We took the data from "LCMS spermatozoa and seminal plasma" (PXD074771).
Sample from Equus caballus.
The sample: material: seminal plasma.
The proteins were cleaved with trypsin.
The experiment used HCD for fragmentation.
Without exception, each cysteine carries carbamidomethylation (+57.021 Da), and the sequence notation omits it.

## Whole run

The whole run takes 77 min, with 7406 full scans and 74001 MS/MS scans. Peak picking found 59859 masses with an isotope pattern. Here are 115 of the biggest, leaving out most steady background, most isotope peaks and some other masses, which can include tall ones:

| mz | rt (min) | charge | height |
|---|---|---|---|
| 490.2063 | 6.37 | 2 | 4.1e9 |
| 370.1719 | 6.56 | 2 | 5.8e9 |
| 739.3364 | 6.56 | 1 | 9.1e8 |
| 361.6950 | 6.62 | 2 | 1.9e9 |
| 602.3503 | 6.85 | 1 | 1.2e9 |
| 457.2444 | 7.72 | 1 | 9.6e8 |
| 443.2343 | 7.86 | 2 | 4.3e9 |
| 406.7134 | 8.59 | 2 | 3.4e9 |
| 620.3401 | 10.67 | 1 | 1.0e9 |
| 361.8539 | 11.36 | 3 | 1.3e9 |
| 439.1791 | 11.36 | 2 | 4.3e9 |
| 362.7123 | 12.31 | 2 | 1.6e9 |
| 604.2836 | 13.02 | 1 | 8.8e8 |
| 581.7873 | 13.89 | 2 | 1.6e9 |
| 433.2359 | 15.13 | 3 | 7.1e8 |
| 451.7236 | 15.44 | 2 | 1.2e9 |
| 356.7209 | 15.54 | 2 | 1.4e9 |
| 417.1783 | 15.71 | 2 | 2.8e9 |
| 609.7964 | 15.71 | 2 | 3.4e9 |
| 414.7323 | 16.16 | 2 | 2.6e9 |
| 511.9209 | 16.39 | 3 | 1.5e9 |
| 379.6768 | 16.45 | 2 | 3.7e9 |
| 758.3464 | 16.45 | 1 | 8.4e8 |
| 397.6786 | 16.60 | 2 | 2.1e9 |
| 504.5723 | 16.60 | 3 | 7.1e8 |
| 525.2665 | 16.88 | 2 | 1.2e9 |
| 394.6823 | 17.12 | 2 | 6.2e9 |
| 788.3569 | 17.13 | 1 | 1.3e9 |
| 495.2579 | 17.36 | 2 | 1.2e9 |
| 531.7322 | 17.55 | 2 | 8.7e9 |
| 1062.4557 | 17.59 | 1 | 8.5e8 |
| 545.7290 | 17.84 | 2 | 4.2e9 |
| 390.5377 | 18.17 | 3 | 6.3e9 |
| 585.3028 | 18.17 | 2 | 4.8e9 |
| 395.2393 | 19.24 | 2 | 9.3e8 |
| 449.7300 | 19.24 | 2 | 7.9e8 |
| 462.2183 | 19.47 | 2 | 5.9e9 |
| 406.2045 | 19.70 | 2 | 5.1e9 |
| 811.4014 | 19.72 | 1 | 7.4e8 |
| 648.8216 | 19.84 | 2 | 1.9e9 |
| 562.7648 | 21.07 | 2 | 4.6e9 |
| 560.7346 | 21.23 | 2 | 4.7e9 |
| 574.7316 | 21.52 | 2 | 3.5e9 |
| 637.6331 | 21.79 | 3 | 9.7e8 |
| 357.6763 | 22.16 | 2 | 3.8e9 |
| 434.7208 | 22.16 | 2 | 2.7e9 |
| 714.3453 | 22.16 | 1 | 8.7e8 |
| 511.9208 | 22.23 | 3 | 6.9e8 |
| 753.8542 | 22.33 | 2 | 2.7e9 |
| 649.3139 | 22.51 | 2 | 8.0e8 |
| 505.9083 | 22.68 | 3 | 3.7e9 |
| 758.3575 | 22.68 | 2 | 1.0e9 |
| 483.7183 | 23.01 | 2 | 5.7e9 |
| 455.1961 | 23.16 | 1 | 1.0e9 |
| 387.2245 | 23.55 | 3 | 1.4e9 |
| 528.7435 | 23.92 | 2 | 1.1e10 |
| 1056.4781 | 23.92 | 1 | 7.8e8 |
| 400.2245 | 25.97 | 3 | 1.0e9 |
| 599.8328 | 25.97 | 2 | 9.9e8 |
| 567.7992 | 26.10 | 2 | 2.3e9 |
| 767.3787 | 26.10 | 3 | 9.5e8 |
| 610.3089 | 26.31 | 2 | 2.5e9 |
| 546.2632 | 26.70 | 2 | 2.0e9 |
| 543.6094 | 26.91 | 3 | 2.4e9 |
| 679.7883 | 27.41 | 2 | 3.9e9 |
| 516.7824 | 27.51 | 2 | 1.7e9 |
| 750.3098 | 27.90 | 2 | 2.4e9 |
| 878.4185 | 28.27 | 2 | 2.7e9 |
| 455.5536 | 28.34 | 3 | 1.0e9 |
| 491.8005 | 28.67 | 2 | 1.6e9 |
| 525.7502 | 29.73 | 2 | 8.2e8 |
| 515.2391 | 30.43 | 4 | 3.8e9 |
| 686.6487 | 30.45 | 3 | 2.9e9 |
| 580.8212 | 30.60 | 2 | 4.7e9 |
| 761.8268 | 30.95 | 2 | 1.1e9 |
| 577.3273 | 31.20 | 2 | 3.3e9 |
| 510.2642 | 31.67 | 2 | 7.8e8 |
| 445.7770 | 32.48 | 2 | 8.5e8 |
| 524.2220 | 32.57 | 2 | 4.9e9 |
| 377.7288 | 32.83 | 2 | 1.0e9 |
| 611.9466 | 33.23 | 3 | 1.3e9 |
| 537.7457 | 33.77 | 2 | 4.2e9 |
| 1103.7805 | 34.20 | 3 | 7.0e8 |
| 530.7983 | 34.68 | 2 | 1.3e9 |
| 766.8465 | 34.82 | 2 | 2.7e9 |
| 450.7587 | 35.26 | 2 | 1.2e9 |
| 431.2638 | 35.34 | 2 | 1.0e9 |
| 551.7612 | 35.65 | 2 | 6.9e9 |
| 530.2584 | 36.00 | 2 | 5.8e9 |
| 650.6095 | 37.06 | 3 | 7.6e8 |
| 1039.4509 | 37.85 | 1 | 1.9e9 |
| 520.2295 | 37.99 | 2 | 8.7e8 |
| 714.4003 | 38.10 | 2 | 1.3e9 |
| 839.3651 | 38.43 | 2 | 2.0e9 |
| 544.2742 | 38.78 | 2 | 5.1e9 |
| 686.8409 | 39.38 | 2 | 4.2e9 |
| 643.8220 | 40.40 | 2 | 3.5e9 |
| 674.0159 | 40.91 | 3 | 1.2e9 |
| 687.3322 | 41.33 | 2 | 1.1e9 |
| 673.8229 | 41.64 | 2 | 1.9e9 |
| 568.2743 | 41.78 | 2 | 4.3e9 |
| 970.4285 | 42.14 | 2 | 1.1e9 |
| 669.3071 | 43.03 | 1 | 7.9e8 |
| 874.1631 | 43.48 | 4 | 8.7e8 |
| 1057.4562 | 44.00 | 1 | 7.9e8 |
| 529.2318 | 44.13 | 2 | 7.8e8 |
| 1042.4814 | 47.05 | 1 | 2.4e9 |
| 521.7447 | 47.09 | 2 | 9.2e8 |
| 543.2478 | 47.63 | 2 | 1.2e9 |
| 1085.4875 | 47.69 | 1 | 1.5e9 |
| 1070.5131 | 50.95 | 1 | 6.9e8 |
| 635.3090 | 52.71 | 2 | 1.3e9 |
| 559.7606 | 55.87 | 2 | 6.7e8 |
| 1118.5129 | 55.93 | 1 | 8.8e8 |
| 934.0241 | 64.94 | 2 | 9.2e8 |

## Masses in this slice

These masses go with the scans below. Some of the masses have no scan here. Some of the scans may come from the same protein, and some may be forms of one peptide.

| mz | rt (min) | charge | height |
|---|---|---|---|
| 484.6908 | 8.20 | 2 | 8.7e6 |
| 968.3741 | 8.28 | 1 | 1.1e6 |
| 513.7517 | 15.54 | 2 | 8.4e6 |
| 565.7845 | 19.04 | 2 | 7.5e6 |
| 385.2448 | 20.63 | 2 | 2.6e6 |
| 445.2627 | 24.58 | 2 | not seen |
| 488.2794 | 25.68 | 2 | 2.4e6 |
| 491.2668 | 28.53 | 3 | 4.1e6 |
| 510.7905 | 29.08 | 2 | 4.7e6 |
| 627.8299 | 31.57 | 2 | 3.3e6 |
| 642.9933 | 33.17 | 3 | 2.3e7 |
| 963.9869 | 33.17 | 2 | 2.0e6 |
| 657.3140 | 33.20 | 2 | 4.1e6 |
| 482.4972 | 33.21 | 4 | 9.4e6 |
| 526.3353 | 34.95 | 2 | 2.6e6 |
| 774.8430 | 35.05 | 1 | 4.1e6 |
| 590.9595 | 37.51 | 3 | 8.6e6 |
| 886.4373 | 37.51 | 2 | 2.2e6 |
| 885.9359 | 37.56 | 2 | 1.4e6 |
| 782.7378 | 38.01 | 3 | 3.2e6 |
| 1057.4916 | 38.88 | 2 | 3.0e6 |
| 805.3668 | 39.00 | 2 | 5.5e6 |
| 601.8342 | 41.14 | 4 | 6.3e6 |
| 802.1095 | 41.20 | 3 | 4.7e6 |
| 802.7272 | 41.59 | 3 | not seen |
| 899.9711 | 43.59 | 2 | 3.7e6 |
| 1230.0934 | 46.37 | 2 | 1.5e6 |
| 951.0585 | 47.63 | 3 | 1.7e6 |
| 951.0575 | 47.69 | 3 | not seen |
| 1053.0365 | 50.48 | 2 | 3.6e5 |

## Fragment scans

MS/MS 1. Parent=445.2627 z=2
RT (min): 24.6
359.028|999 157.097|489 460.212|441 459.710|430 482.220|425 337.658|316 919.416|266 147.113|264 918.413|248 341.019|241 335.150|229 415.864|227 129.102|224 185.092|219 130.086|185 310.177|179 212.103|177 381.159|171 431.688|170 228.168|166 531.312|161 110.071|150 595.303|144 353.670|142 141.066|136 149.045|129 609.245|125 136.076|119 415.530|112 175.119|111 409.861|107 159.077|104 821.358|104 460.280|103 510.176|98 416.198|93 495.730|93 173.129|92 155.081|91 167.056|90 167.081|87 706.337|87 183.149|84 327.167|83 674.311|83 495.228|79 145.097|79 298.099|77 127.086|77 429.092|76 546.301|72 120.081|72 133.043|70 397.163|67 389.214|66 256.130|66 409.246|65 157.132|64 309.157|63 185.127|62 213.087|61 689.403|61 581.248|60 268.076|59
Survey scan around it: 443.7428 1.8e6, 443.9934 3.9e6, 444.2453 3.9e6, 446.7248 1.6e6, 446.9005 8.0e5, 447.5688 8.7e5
Peptide: KVMAAIEK - leaning, 80% / KVMVSPTK - doubtful, 10%
From: BAF chromatin remodeling complex subunit BCL7B (BCL7B, F6VFF7), if the peptide is right
Labelled peaks (first sequence): 147.113 [y1], 460.280 [y4], 531.312 [y5], 228.168 [b2], 129.102 [y1-H2O], 130.086 [y1-NH3]

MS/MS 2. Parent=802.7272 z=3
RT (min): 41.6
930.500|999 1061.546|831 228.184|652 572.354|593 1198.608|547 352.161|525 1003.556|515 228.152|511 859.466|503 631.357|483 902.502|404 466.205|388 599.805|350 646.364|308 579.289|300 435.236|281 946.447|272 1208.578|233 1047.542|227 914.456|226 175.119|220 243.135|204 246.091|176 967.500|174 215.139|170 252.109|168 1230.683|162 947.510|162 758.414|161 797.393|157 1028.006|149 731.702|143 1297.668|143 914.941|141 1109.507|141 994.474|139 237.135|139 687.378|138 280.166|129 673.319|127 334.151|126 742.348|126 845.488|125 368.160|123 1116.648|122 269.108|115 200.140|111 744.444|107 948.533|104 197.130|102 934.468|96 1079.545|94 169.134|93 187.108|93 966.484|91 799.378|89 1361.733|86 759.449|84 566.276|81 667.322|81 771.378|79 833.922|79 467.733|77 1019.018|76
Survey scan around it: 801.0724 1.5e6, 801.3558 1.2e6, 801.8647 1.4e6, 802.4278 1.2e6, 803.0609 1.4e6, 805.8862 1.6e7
Peptide: DVHNIYGFYVHMATADGLVQR - confident, 99%
From: Neutral alpha-glucosidase AB (GANAB, F7C4H8)
Labelled peaks: 175.119 [y1], 572.354 [y5], 687.378 [y6], 758.414 [y7], 859.466 [y8], 930.500 [y9], 1061.546 [y10], 1198.608 [y11], 599.805 [y11^2+], 1297.668 [y12], 914.456 [y16^2+], 1028.006 [y18^2+], 352.161 [b3], 466.205 [b4], 579.289 [b5], 742.348 [b6], 799.378 [b7], 946.447 [b8], 1109.507 [b9], 1208.578 [b10], 673.319 [b11^2+], 1019.018 [y18-H2O^2+], 334.151 [b3-H2O], 187.108 [a2], 771.378 [a7], 237.135 [internal VH], 252.109 [internal HN], 269.108 [internal HM], 368.160 [internal YGF]

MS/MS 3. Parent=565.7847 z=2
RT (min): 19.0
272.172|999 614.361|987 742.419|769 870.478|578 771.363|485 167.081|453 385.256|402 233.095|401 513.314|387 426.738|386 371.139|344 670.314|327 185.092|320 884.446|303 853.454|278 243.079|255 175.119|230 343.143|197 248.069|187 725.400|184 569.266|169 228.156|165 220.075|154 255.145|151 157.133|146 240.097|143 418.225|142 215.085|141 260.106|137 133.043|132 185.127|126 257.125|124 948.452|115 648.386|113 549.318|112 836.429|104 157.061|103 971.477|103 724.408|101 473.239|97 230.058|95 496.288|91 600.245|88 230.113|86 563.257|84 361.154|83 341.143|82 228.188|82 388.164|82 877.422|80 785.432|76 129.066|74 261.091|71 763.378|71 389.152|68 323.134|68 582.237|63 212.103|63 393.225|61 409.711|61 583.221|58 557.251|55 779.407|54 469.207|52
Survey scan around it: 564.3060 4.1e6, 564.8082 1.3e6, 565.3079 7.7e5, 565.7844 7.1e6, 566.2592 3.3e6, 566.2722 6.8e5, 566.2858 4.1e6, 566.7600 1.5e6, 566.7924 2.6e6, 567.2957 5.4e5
Peptide: EMQQTQLPR - confident, 99%
From: WAP four-disulfide core domain 10A (WFDC10A, F6UQE4)
Labelled peaks: 175.119 [y1], 272.172 [y2], 385.256 [y3], 513.314 [y4], 614.361 [y5], 742.419 [y6], 870.478 [y7], 261.091 [b2], 389.152 [b3], 255.145 [y2-NH3], 496.288 [y4-NH3], 724.408 [y6-H2O], 725.400 [y6-NH3], 853.454 [y7-NH3], 426.738 [y7-H2O^2+], 243.079 [b2-H2O], 371.139 [b3-H2O], 600.245 [b5-H2O], 233.095 [a2], 361.154 [a3], 212.103 [internal QT-H2O], 230.113 [internal QT], 257.125 [internal QQ], 260.106 [internal MQ], 388.164 [internal MQQ]

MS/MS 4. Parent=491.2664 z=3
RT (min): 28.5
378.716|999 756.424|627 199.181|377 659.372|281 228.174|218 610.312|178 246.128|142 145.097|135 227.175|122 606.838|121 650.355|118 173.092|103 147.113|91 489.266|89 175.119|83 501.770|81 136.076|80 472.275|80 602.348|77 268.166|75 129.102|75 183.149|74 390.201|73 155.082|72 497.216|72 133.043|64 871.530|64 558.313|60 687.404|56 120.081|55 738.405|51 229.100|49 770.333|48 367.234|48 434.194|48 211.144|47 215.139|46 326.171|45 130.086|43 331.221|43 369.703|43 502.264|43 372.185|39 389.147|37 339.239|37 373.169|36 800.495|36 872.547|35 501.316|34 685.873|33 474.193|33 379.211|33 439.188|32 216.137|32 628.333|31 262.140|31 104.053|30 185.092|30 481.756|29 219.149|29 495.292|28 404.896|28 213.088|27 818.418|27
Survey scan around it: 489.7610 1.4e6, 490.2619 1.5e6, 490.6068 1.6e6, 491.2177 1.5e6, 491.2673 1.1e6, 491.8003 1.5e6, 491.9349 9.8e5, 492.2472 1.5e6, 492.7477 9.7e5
Peptide: TASPLLQLSDDRR - fairly confident, 90%
From: B-box and SPRY domain containing (BSPRY, F6SYN3)
Labelled peaks: 175.119 [y1], 331.221 [y2], 501.770 [y8^2+], 558.313 [y9^2+], 606.838 [y10^2+], 404.896 [y10^3+], 650.355 [y11^2+], 685.873 [y12^2+], 173.092 [b2], 155.082 [b2-H2O], 145.097 [a2]
Apparently also in the isolation window: ILPGLVQDK/2 at m/z 491.80, with 147.113 [y1], 227.175 [b2], 262.140 [y2], 390.201 [y3], 489.266 [y4], 602.348 [y5], 659.372 [y6], 756.424 [y7]

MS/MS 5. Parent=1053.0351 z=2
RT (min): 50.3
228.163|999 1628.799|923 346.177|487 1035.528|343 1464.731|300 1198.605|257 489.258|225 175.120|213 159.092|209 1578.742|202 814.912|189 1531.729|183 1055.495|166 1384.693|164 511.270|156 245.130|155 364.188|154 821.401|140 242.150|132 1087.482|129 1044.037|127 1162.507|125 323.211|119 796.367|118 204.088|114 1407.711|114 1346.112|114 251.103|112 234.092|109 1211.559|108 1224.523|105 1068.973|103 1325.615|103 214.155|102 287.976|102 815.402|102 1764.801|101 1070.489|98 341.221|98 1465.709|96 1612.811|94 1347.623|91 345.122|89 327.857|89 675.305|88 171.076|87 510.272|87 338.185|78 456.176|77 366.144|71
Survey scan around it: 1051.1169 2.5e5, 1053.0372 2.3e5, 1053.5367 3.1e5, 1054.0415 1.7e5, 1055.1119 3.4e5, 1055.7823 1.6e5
Peptide: YSLLPFWYTLFYQAHR - confident, 99%
From: Neutral alpha-glucosidase AB (GANAB, F7C4H8)
Labelled peaks: 175.120 [y1], 511.270 [y4], 821.401 [y6], 1035.528 [y8], 1198.605 [y9], 1384.693 [y10], 1531.729 [y11], 1628.799 [y12], 814.912 [y12^2+], 251.103 [b2], 364.188 [b3], 346.177 [b3-H2O], 1044.037 [p-H2O^2+], 245.130 [internal PF], 159.092 [immonium W]

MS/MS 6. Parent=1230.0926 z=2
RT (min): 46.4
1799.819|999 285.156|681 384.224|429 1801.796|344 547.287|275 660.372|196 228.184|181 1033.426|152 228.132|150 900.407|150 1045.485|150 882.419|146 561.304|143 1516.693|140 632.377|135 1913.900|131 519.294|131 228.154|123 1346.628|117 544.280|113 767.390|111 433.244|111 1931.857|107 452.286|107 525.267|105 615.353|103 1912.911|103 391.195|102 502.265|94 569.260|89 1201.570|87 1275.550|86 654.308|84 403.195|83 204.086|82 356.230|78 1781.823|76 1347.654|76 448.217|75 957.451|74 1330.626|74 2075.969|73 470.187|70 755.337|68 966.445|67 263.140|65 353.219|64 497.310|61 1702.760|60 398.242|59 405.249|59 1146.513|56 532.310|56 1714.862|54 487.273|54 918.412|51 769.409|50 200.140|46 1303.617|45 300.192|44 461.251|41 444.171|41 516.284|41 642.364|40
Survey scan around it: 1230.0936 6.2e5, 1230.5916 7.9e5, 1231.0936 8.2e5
Peptide: GVQVYLPGEGEVWYDIESYQK - confident, 99%
From: Neutral alpha-glucosidase AB (GANAB, F7C4H8)
Labelled peaks: 525.267 [y4], 654.308 [y5], 767.390 [y6], 882.419 [y7], 1045.485 [y8], 1330.626 [y10], 1516.693 [y12], 1702.760 [y14], 1799.819 [y15], 900.407 [y15^2+], 1912.911 [y16], 2075.969 [y17], 1201.570 [y20^2+], 285.156 [b3], 384.224 [b4], 547.287 [b5], 660.372 [b6], 642.364 [b6-H2O], 356.230 [a4], 519.294 [a5], 632.377 [a6], 263.140 [internal VY], 391.195 [internal QVY], 470.187 [internal PGEGE], 569.260 [internal PGEGEV], 1913.900 [y16 isotope]

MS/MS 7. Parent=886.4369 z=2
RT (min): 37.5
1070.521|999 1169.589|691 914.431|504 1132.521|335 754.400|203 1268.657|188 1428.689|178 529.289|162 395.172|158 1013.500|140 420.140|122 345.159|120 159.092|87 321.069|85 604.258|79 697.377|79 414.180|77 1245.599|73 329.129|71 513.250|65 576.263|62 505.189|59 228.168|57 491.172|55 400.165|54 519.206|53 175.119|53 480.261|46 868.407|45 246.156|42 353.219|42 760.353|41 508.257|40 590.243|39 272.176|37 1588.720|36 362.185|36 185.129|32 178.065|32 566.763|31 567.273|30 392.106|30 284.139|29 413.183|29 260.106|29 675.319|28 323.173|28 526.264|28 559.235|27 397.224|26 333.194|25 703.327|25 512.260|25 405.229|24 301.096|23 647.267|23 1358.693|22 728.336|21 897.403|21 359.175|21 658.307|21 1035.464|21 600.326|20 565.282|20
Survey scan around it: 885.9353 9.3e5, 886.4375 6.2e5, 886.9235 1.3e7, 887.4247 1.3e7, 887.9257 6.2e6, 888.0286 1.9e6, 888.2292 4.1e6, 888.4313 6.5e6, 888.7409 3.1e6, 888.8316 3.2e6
Peptide: EPWLLPSQYHDMVR isolated at M+1 - fairly confident, 85%
From: Neutral alpha-glucosidase AB (GANAB, F7C4H8)
Labelled peaks: 175.119 [y1], 405.229 [y3], 1035.464 [y8], 1132.521 [y9], 566.763 [y9^2+], 1245.599 [y10], 1358.693 [y11], 413.183 [b3], 526.264 [b4], 395.172 [b3-H2O], 508.257 [b4-H2O], 675.319 [b11-NH3^2+], 159.092 [immonium W]

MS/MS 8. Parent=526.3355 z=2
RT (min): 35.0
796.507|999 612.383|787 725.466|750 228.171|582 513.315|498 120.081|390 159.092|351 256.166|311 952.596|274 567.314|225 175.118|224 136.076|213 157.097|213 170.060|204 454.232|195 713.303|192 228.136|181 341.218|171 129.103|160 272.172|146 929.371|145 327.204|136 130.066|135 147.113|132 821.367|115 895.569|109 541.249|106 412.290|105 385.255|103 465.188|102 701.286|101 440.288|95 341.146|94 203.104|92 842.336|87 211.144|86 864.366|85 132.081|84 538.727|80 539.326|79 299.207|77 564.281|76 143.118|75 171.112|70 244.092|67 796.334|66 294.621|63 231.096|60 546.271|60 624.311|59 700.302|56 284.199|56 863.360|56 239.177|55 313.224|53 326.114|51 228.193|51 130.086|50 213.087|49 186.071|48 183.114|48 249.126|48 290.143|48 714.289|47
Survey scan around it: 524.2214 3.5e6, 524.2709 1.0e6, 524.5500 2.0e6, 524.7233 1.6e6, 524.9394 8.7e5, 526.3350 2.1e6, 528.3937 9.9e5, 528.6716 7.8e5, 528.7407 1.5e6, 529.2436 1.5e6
Peptide: VGVALVQLPR - confident, 99%
From: B-box and SPRY domain containing (BSPRY, F6SYN3)
Labelled peaks: 175.118 [y1], 272.172 [y2], 385.255 [y3], 513.315 [y4], 612.383 [y5], 725.466 [y6], 796.507 [y7], 895.569 [y8], 952.596 [y9], 157.097 [b2], 256.166 [b3], 327.204 [b4], 440.288 [b5], 129.103 [a2], 228.171 [a3], 299.207 [a4], 412.290 [a5], 143.118 [internal VA-CO], 171.112 [internal VA], 211.144 [internal LP], 228.136 [internal VQ], 284.199 [internal VAL], 341.218 [internal LVQ]

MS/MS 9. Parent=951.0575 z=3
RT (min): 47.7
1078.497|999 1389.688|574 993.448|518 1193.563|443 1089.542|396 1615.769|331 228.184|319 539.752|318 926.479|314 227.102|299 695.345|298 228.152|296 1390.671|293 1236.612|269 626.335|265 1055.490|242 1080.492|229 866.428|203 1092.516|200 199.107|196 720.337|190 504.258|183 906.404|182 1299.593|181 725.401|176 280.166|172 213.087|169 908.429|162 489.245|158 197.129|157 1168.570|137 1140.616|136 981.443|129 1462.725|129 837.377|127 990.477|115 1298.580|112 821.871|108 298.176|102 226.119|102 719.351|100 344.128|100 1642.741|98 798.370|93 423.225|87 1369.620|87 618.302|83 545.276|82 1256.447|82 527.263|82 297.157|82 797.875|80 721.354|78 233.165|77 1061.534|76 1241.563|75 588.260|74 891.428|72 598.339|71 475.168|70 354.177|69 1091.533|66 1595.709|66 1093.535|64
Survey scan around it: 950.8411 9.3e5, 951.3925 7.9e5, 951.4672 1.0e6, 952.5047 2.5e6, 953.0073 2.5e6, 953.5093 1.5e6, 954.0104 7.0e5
Peptide: DGSDYEGWCWPGAAGYPDFTNPTMR isolated at M+1 - fairly confident, 90%
From: Neutral alpha-glucosidase AB (GANAB, F7C4H8)
Labelled peaks: 504.258 [y4], 618.302 [y5], 719.351 [y6], 866.428 [y7], 981.443 [y8], 1078.497 [y9], 539.752 [y9^2+], 1241.563 [y10], 1298.580 [y11], 1369.620 [y12], 797.875 [y15^2+], 226.119 [internal PGA], 297.157 [internal PGAA], 354.177 [internal PGAAG], 798.370 [y15^2+ isotope], 1299.593 [y11 isotope]

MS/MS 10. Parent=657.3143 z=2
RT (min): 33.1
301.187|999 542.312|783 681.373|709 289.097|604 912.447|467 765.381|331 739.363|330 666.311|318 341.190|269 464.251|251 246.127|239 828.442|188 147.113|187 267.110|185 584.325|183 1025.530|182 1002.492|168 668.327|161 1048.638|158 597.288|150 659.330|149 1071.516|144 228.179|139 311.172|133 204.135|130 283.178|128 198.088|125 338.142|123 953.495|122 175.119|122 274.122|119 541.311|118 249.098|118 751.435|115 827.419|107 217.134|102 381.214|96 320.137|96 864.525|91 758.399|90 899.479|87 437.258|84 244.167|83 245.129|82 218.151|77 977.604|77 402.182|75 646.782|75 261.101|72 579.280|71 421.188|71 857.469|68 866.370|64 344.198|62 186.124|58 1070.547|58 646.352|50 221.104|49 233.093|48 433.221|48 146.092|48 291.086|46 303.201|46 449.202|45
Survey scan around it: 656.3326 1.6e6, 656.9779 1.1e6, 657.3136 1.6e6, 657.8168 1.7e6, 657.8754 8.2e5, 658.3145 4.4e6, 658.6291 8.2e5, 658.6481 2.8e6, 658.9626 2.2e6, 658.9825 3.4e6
Peptide: GACLFVSDYPGK - confident, 99%
From: ADAM metallopeptidase domain 18 (LOC100056890, A0A9L0R357)
Labelled peaks: 147.113 [y1], 204.135 [y2], 301.187 [y3], 464.251 [y4], 579.280 [y5], 666.311 [y6], 765.381 [y7], 912.447 [y8], 1025.530 [y9], 289.097 [b3], 402.182 [b4], 186.124 [y2-H2O], 283.178 [y3-H2O], 261.101 [a3], 421.188 [internal CLF], 449.202 [internal FVSD]
Apparently also in the isolation window: EHALLAYTLGVK/2 at m/z 657.88, with 267.110 [b2], 303.201 [y3], 751.435 [y7], 864.525 [y8], 977.604 [y9], 1048.638 [y10]

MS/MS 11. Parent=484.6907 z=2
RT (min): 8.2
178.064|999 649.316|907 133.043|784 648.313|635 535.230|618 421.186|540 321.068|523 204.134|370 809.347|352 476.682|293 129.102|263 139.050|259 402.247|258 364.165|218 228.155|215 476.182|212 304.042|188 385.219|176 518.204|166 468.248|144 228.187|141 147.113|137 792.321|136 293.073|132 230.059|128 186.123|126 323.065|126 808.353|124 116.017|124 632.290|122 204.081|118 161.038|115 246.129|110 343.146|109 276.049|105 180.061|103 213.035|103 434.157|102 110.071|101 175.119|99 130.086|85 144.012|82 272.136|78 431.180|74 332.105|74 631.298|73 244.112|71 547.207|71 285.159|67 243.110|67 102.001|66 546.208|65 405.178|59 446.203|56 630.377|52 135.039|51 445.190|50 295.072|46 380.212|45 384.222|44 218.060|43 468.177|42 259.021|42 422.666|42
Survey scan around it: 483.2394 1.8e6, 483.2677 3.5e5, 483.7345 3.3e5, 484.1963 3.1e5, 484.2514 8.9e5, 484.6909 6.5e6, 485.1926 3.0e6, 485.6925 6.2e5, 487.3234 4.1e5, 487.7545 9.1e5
Peptide: CCICGGNK - fairly confident, 95%
From: Serine/threonine-protein kinase TNNI3K (TNNI3K, F7BWV9)
Labelled peaks: 147.113 [y1], 535.230 [y5], 648.313 [y6], 808.353 [y7], 321.068 [b2], 434.157 [b3], 129.102 [y1-H2O], 130.086 [y1-NH3], 518.204 [y5-NH3], 133.043 [a1], 293.073 [a2], 476.182 [p-NH3^2+]

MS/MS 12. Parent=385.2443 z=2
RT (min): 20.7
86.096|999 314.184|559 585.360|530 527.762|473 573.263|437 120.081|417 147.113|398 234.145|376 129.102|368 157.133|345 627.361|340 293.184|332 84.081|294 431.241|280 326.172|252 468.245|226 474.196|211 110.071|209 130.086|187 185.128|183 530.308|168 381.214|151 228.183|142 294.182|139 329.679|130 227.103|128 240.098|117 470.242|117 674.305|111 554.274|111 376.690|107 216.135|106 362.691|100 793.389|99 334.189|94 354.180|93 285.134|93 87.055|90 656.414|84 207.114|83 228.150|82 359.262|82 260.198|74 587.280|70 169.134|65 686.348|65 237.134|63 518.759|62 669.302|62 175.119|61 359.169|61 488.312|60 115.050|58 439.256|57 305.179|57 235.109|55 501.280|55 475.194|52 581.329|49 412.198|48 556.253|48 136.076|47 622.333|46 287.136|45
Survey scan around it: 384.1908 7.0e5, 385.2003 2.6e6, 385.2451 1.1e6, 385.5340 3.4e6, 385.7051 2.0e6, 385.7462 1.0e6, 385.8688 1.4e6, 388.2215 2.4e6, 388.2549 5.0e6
Peptide: IAPEVLK - fairly confident, 95%
From: Phosphoglycerate mutase (BPGM, A0A3Q2H955)
Labelled peaks: 147.113 [y1], 260.198 [y2], 359.262 [y3], 488.312 [y4], 585.360 [y5], 293.184 [y5^2+], 185.128 [b2], 129.102 [y1-H2O], 130.086 [y1-NH3], 157.133 [a2], 326.172 [internal PEV], 439.256 [internal PEVL], 84.081 [immonium K-NH3], 86.096 [immonium L/I]

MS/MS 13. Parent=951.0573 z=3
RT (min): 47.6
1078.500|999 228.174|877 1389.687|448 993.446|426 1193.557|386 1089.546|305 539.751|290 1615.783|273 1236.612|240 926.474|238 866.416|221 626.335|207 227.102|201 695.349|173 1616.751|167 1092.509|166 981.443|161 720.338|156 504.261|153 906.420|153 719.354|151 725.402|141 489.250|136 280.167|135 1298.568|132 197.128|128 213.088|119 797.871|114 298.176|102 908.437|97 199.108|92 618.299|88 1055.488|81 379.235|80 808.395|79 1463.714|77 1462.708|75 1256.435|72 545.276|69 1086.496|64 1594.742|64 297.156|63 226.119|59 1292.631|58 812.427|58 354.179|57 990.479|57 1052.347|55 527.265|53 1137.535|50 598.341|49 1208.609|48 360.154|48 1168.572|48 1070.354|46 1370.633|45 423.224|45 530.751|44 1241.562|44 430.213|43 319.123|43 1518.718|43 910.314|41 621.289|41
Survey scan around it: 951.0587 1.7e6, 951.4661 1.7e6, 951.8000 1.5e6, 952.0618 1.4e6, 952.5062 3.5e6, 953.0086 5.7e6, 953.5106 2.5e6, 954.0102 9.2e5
Peptide: DGSDYEGWCWPGAAGYPDFTNPTMR isolated at M+1 - fairly confident, 90%
From: Neutral alpha-glucosidase AB (GANAB, F7C4H8)
Labelled peaks: 504.261 [y4], 618.299 [y5], 719.354 [y6], 866.416 [y7], 981.443 [y8], 1078.500 [y9], 539.751 [y9^2+], 1241.562 [y10], 621.289 [y10^2+], 1298.568 [y11], 1594.742 [y15], 797.871 [y15^2+], 910.314 [b8], 1070.354 [b9], 1256.435 [b10], 530.751 [y9-H2O^2+], 1052.347 [b9-H2O], 226.119 [internal PGA], 297.156 [internal PGAA], 354.179 [internal PGAAG], 360.154 [internal PDF]

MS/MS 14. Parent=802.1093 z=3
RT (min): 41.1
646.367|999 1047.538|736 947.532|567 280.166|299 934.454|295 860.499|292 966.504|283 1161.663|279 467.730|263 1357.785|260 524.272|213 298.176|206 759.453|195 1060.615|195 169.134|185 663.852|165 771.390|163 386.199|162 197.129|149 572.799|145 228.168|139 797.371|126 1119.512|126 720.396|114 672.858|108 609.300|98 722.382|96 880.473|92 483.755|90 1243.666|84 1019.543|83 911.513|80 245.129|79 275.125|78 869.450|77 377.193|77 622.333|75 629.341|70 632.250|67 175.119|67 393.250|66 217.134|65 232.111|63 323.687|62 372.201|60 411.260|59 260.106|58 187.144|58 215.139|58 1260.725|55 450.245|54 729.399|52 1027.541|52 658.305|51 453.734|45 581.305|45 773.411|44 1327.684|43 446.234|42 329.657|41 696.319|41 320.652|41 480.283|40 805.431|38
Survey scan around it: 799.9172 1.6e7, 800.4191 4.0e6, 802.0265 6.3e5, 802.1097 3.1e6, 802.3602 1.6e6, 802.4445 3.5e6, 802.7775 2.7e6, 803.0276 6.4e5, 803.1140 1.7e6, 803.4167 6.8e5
Peptide: HHGPQTLYLPVTLSTIPVFQR - confident, 99%
From: Neutral alpha-glucosidase AB (GANAB, F7C4H8)
Labelled peaks: 175.119 [y1], 450.245 [y3], 646.367 [y5], 323.687 [y5^2+], 759.453 [y6], 860.499 [y7], 947.532 [y8], 1060.615 [y9], 1161.663 [y10], 1260.725 [y11], 1357.785 [y12], 275.125 [b2], 658.305 [b6], 329.657 [b6^2+], 771.390 [b7], 386.199 [b7^2+], 934.454 [b8], 467.730 [b8^2+], 1047.538 [b9], 524.272 [b9^2+], 572.799 [b10^2+], 1243.666 [b11], 622.333 [b11^2+], 672.858 [b12^2+], 729.399 [b13^2+], 629.341 [y5-NH3], 320.652 [b6-H2O^2+], 377.193 [b7-H2O^2+], 1327.684 [b12-NH3], 663.852 [b12-H2O^2+], 720.396 [b13-H2O^2+], 1019.543 [a9], 169.134 [internal PV-CO], 187.144 [internal TL-CO], 197.129 [internal PV], 215.139 [internal TL], 280.166 [internal PVT-H2O], 298.176 [internal PVT], 411.260 [internal LPVT]

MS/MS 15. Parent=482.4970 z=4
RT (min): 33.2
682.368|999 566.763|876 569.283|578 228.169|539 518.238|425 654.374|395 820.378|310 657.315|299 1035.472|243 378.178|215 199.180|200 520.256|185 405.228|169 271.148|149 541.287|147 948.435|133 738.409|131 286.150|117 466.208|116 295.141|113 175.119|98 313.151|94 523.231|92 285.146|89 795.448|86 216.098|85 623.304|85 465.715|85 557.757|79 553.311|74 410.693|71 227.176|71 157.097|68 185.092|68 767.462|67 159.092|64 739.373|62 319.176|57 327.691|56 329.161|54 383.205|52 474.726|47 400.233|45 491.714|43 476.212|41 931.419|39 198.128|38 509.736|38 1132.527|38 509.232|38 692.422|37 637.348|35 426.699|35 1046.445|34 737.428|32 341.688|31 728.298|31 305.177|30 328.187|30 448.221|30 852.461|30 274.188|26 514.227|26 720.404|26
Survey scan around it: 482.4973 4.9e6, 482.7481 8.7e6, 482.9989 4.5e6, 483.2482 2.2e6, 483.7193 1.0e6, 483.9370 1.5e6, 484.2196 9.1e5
Peptide: REPWLLPSQYHDMVR - confident, 99%
From: Neutral alpha-glucosidase AB (GANAB, F7C4H8)
Labelled peaks: 175.119 [y1], 274.188 [y2], 405.228 [y3], 520.256 [y4], 657.315 [y5], 329.161 [y5^2+], 820.378 [y6], 410.693 [y6^2+], 948.435 [y7], 474.726 [y7^2+], 1035.472 [y8], 518.238 [y8^2+], 1132.527 [y9], 566.763 [y9^2+], 378.178 [y9^3+], 623.304 [y10^2+], 286.150 [b2], 383.205 [b3], 569.283 [b4], 285.146 [b4^2+], 682.368 [b5], 341.688 [b5^2+], 795.448 [b6], 931.419 [y7-NH3], 465.715 [y7-H2O^2+], 466.208 [y7-NH3^2+], 509.232 [y8-H2O^2+], 557.757 [y9-H2O^2+], 541.287 [a4], 654.374 [a5], 767.462 [a6], 157.097 [internal PS-CO], 185.092 [internal PS], 199.180 [internal LL-CO], 216.098 [internal SQ], 227.176 [internal LL], 295.141 [internal PSQ-H2O], 313.151 [internal PSQ], 476.212 [internal PSQY], 728.298 [internal PSQYHD], 159.092 [immonium W], 509.736 [y8-H2O^2+ isotope]

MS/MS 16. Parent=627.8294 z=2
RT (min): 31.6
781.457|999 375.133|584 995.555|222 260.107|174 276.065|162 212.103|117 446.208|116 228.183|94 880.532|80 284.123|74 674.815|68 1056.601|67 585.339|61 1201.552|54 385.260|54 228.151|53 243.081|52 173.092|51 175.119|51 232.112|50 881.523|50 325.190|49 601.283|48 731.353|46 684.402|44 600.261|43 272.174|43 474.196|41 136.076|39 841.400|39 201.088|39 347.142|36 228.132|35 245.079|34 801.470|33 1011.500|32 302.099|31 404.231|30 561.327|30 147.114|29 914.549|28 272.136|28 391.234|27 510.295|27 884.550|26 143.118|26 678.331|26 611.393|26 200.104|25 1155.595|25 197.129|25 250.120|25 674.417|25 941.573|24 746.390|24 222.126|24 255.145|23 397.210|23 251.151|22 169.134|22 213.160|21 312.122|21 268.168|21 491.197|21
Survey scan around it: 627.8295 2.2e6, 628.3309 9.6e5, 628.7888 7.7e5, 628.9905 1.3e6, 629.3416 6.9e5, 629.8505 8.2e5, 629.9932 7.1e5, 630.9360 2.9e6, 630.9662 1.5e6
Peptide: VCDVPVAELPR - confident, 99%
From: Phosphoglycerate mutase (BPGM, A0A3Q2H955)
Labelled peaks: 175.119 [y1], 272.174 [y2], 385.260 [y3], 585.339 [y5], 684.402 [y6], 781.457 [y7], 391.234 [y7^2+], 880.532 [y8], 995.555 [y9], 1155.595 [y10], 260.107 [b2], 375.133 [b3], 474.196 [b4], 255.145 [y2-NH3], 232.112 [a2], 347.142 [a3], 446.208 [a4], 169.134 [internal VP-CO], 173.092 [internal AE-CO], 197.129 [internal VP], 201.088 [internal AE], 268.168 [internal PVA], 276.065 [internal CD], 397.210 [internal PVAE], 510.295 [internal PVAEL]

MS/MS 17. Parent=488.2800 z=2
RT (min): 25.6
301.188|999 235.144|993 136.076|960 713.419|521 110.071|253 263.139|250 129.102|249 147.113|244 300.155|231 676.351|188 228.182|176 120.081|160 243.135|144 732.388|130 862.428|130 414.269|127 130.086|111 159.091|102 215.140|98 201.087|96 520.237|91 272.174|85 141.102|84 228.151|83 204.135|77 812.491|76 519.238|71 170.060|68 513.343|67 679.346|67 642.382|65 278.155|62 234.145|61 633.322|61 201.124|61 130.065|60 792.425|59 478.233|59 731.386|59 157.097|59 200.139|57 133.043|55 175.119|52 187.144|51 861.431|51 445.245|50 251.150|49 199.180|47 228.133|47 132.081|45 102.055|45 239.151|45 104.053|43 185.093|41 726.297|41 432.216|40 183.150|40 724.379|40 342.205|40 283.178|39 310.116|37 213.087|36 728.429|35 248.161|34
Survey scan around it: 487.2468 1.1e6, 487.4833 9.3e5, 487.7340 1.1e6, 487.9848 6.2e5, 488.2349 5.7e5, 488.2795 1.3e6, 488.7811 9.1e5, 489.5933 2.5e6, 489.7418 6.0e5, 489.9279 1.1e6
Peptide: YVAEVLPGK - confident, 99%
From: B-box and SPRY domain containing (BSPRY, F6SYN3)
Labelled peaks: 147.113 [y1], 204.135 [y2], 301.188 [y3], 414.269 [y4], 513.343 [y5], 642.382 [y6], 713.419 [y7], 812.491 [y8], 263.139 [b2], 129.102 [y1-H2O], 130.086 [y1-NH3], 283.178 [y3-H2O], 235.144 [a2], 201.087 [internal AE], 300.155 [internal VAE], 342.205 [internal EVL], 102.055 [immonium E], 136.076 [immonium Y]

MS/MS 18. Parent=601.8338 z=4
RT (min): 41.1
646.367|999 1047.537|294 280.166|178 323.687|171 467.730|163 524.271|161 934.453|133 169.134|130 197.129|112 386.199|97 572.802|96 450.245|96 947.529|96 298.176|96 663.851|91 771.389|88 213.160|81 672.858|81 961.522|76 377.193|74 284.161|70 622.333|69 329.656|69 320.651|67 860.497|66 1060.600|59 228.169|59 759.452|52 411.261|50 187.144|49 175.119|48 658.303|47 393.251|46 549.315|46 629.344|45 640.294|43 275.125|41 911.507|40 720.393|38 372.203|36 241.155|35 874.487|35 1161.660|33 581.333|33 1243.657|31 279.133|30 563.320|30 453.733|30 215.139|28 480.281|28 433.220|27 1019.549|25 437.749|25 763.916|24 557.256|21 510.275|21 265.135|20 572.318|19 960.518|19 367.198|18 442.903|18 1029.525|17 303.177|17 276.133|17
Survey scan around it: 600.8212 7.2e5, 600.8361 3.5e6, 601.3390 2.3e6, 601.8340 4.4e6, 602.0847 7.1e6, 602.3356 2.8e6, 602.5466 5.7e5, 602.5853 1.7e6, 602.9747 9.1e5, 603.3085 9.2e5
Same neutral mass as scan 14, in a different charge state and at about the same time. Shared peaks include that scan's y1, y3, y5, y5^2+, y6, y7, y8 and y10.
Peptide: HHGPQTLYLPVTLSTIPVFQR - confident, 99%
From: Neutral alpha-glucosidase AB (GANAB, F7C4H8)
Labelled peaks: 175.119 [y1], 303.177 [y2], 450.245 [y3], 549.315 [y4], 646.367 [y5], 323.687 [y5^2+], 759.452 [y6], 860.497 [y7], 947.529 [y8], 1161.660 [y10], 581.333 [y10^2+], 275.125 [b2], 557.256 [b5], 279.133 [b5^2+], 658.303 [b6], 329.656 [b6^2+], 771.389 [b7], 386.199 [b7^2+], 934.453 [b8], 467.730 [b8^2+], 1047.537 [b9], 524.271 [b9^2+], 572.802 [b10^2+], 1243.657 [b11], 622.333 [b11^2+], 672.858 [b12^2+], 433.220 [y3-NH3], 629.344 [y5-NH3], 640.294 [b6-H2O], 320.651 [b6-H2O^2+], 377.193 [b7-H2O^2+], 1029.525 [b9-H2O], 663.851 [b12-H2O^2+], 720.393 [b13-H2O^2+], 763.916 [b14-H2O^2+], 169.134 [internal PV-CO], 187.144 [internal TL-CO], 197.129 [internal PV], 215.139 [internal TL], 276.133 [internal FQ], 280.166 [internal PVT-H2O], 298.176 [internal PVT], 411.261 [internal LPVT]

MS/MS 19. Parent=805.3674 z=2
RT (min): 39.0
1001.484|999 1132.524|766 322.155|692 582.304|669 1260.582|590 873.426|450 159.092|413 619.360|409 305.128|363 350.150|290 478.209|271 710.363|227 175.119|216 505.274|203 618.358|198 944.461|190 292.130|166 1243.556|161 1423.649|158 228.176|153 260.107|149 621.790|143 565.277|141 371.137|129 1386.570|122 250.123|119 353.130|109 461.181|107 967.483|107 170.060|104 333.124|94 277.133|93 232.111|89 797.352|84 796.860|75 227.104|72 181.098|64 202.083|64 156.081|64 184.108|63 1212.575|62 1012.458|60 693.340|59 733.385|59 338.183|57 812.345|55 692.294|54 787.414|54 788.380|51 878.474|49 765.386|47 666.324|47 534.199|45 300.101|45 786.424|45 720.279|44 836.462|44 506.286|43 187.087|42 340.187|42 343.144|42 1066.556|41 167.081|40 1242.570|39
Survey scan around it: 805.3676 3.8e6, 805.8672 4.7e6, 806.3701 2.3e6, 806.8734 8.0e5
Peptide: WYQMGAYQPFYR - confident, 99%
From: Neutral alpha-glucosidase AB (GANAB, F7C4H8)
Labelled peaks: 175.119 [y1], 338.183 [y2], 582.304 [y4], 710.363 [y5], 873.426 [y6], 944.461 [y7], 1001.484 [y8], 1132.524 [y9], 1260.582 [y10], 1423.649 [y11], 350.150 [b2], 478.209 [b3], 565.277 [y4-NH3], 693.340 [y5-NH3], 1243.556 [y10-NH3], 461.181 [b3-NH3], 720.279 [b6-NH3], 322.155 [a2], 796.860 [p-NH3^2+], 232.111 [internal QM-CO], 260.107 [internal QM], 292.130 [internal YQ], 159.092 [immonium W]

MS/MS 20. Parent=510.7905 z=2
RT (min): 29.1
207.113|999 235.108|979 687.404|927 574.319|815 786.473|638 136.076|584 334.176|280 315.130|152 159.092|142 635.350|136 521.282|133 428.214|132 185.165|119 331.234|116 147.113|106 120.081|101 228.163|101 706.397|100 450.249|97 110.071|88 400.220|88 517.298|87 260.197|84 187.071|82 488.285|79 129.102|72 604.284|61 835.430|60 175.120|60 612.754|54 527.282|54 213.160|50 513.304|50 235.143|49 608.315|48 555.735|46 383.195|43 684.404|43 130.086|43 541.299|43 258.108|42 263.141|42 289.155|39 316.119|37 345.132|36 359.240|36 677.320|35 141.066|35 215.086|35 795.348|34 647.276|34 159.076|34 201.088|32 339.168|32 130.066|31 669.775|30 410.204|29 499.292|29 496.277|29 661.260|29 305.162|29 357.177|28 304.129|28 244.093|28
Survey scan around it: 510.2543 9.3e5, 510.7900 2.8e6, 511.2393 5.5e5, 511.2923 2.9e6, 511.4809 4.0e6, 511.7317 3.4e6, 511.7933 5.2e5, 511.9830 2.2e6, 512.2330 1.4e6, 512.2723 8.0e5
Peptide: AYVLGGEALK - confident, 99%
From: Glycerol-3-phosphate phosphatase (PGP, F6ZBD7)
Labelled peaks: 147.113 [y1], 260.197 [y2], 331.234 [y3], 517.298 [y5], 574.319 [y6], 687.404 [y7], 786.473 [y8], 235.108 [b2], 334.176 [b3], 129.102 [y1-H2O], 130.086 [y1-NH3], 499.292 [y5-H2O], 207.113 [a2], 159.076 [internal GE-CO], 185.165 [internal VL-CO], 187.071 [internal GE], 201.088 [internal EA], 213.160 [internal VL], 235.143 [internal YV-CO], 244.093 [internal GGE], 258.108 [internal GEA], 263.141 [internal YV], 315.130 [internal GGEA], 357.177 [internal LGGE], 136.076 [immonium Y]

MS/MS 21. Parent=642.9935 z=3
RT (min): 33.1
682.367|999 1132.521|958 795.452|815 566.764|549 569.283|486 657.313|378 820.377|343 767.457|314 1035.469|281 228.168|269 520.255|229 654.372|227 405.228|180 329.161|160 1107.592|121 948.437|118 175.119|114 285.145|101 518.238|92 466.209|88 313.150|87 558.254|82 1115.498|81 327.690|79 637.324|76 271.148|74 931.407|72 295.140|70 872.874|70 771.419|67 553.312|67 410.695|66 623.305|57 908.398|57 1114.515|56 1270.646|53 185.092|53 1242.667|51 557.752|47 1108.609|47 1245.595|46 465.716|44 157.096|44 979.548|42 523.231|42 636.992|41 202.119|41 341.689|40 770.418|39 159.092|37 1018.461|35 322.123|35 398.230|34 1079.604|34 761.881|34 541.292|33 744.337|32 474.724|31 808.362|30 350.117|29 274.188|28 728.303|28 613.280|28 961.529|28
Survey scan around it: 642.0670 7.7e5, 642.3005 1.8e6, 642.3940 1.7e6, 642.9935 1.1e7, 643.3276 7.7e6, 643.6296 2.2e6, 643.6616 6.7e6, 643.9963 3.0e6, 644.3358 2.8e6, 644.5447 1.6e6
Same neutral mass as scan 15, in a different charge state and at about the same time. Shared peaks include that scan's y6^2+, y7, y7^2+, y8, y8^2+, y9, y9^2+ and y10^2+.
Peptide: REPWLLPSQYHDMVR - confident, 99%
From: Neutral alpha-glucosidase AB (GANAB, F7C4H8)
Labelled peaks: 175.119 [y1], 274.188 [y2], 405.228 [y3], 520.255 [y4], 657.313 [y5], 329.161 [y5^2+], 820.377 [y6], 410.695 [y6^2+], 948.437 [y7], 474.724 [y7^2+], 1035.469 [y8], 518.238 [y8^2+], 1132.521 [y9], 566.764 [y9^2+], 1245.595 [y10], 623.305 [y10^2+], 569.283 [b4], 285.145 [b4^2+], 682.367 [b5], 341.689 [b5^2+], 795.452 [b6], 398.230 [b6^2+], 1107.592 [b9], 761.881 [b12^2+], 931.407 [y7-NH3], 465.716 [y7-H2O^2+], 466.209 [y7-NH3^2+], 1114.515 [y9-H2O], 1115.498 [y9-NH3], 558.254 [y9-NH3^2+], 961.529 [b8-H2O], 541.292 [a4], 654.372 [a5], 767.457 [a6], 1079.604 [a9], 636.992 [p-H2O^3+], 637.324 [p-NH3^3+], 157.096 [internal PS-CO], 185.092 [internal PS], 295.140 [internal PSQ-H2O], 313.150 [internal PSQ], 728.303 [internal PSQYHD], 159.092 [immonium W]

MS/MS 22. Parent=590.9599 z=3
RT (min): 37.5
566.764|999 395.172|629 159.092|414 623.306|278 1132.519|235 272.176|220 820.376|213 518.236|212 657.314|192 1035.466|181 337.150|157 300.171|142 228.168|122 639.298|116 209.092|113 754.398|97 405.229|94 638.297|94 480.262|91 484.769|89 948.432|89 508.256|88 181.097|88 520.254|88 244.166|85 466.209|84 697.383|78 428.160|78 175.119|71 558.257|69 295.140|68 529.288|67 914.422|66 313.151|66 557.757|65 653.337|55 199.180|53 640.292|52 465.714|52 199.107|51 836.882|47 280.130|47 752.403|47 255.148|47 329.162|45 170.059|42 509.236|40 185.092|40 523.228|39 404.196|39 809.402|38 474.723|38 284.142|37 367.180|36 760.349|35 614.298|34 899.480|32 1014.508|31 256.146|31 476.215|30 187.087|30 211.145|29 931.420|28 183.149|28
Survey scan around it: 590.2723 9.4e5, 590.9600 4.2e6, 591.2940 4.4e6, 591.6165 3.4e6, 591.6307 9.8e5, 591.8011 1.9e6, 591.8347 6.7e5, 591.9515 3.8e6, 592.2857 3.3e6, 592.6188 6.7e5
Compared with scan 21, this peptide measures about 156.10 Da lighter. Recurring here: scan 21's y6, y7, y7^2+, y8, y8^2+, y9, y9^2+ and y10^2+.
Peptide: EPWLLPSQYHDMVR - confident, 99%
From: Neutral alpha-glucosidase AB (GANAB, F7C4H8)
Labelled peaks: 175.119 [y1], 405.229 [y3], 520.254 [y4], 657.314 [y5], 329.162 [y5^2+], 820.376 [y6], 948.432 [y7], 474.723 [y7^2+], 1035.466 [y8], 518.236 [y8^2+], 1132.519 [y9], 566.764 [y9^2+], 623.306 [y10^2+], 639.298 [y5-H2O], 640.292 [y5-NH3], 465.714 [y7-H2O^2+], 466.209 [y7-NH3^2+], 509.236 [y8-H2O^2+], 557.757 [y9-H2O^2+], 614.298 [y10-H2O^2+], 209.092 [b2-H2O], 395.172 [b3-H2O], 508.256 [b4-H2O], 199.107 [a2], 183.149 [internal LP-CO], 185.092 [internal PS], 211.145 [internal LP], 256.146 [internal PW-CO], 272.176 [internal WL-CO], 284.142 [internal PW], 295.140 [internal PSQ-H2O], 300.171 [internal WL], 313.151 [internal PSQ], 476.215 [internal PSQY], 159.092 [immonium W], 558.257 [y9-H2O^2+ isotope]

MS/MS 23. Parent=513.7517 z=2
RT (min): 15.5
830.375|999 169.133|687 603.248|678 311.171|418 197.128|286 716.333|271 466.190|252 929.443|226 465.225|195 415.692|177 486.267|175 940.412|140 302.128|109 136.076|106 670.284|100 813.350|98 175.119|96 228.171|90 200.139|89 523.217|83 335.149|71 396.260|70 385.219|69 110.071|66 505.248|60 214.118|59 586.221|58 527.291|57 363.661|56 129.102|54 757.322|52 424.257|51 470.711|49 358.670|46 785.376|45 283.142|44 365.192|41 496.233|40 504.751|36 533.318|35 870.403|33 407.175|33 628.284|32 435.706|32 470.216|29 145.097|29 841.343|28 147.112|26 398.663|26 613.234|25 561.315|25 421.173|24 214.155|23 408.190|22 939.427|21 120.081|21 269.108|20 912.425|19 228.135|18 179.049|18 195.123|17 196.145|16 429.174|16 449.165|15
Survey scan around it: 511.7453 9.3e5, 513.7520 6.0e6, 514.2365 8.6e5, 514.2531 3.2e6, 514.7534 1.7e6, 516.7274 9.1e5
Peptide: PVNIHMCR - confident, 99%
From: WAP four-disulfide core domain 10A (WFDC10A, F6UQE4)
Labelled peaks: 175.119 [y1], 335.149 [y2], 466.190 [y3], 603.248 [y4], 302.128 [y4^2+], 716.333 [y5], 358.670 [y5^2+], 830.375 [y6], 415.692 [y6^2+], 929.443 [y7], 465.225 [y7^2+], 197.128 [b2], 311.171 [b3], 424.257 [b4], 561.315 [b5], 449.165 [y3-NH3], 586.221 [y4-NH3], 813.350 [y6-NH3], 407.175 [y6-NH3^2+], 912.425 [y7-NH3], 169.133 [a2], 396.260 [a4], 533.318 [a5], 504.751 [p-H2O^2+], 200.139 [internal NI-CO], 214.118 [internal VN], 228.135 [internal NI], 269.108 [internal HM], 365.192 [internal NIH], 496.233 [internal NIHM], 110.071 [immonium H]

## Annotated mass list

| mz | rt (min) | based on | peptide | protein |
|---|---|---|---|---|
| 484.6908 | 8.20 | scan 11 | CCICGGNK | TNNI3K |
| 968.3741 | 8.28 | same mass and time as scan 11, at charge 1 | CCICGGNK | TNNI3K |
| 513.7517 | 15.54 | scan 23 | PVNIHMCR | WFDC10A |
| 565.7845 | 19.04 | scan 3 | EMQQTQLPR | WFDC10A |
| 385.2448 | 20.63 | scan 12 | IAPEVLK | BPGM |
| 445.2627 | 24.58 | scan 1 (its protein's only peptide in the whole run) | KVMAAIEK (uncertain) | BCL7B, if the peptide is right (rests on one peptide) |
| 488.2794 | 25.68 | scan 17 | YVAEVLPGK | BSPRY |
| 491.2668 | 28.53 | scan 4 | TASPLLQLSDDRR | BSPRY |
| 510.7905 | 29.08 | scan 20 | AYVLGGEALK | PGP |
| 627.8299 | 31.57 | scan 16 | VCDVPVAELPR | BPGM |
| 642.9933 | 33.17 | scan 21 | REPWLLPSQYHDMVR | GANAB |
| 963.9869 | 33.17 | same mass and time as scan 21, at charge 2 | REPWLLPSQYHDMVR | GANAB |
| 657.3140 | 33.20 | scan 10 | GACLFVSDYPGK | ADAM metallopeptidase domain 18 (A0A9L0R357) |
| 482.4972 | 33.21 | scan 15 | REPWLLPSQYHDMVR | GANAB |
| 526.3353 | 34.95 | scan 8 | VGVALVQLPR | BSPRY |
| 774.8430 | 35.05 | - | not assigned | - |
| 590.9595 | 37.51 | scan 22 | EPWLLPSQYHDMVR | GANAB |
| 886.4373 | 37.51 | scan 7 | EPWLLPSQYHDMVR isolated at M+1 | GANAB |
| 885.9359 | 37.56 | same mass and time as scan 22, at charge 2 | EPWLLPSQYHDMVR | GANAB |
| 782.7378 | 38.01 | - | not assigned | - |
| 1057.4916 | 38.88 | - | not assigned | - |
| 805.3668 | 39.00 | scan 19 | WYQMGAYQPFYR | GANAB |
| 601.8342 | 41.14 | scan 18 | HHGPQTLYLPVTLSTIPVFQR | GANAB |
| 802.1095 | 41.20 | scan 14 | HHGPQTLYLPVTLSTIPVFQR | GANAB |
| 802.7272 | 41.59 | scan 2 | DVHNIYGFYVHMATADGLVQR | GANAB |
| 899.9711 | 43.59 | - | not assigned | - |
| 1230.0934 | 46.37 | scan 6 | GVQVYLPGEGEVWYDIESYQK | GANAB |
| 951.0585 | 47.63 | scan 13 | DGSDYEGWCWPGAAGYPDFTNPTMR isolated at M+1 | GANAB |
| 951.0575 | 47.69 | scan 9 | DGSDYEGWCWPGAAGYPDFTNPTMR isolated at M+1 | GANAB |
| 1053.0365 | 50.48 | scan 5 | YSLLPFWYTLFYQAHR | GANAB |

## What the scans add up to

- Scans 2, 5, 6, 7, 9, 13, 14, 15, 18, 19, 21 and 22: 8 peptides of Neutral alpha-glucosidase AB (GANAB, F7C4H8). These scans cover residues 516-540, 592-612, 685-696, 706-720, 727-742 and 786-827 of its 966 residues.
- Scans 3 and 23: 2 peptides of WAP four-disulfide core domain 10A (WFDC10A, F6UQE4). These scans cover residues 32-40 and 48-55 of its 83 residues.
- Scans 4, 8 and 17: 3 peptides of B-box and SPRY domain containing (BSPRY, F6SYN3). These scans cover residues 91-99, 242-254 and 304-313 of its 406 residues.
- Scans 12 and 16: 2 peptides of Phosphoglycerate mutase (BPGM, A0A3Q2H955). These scans cover residues 144-154 and 173-179 of its 265 residues.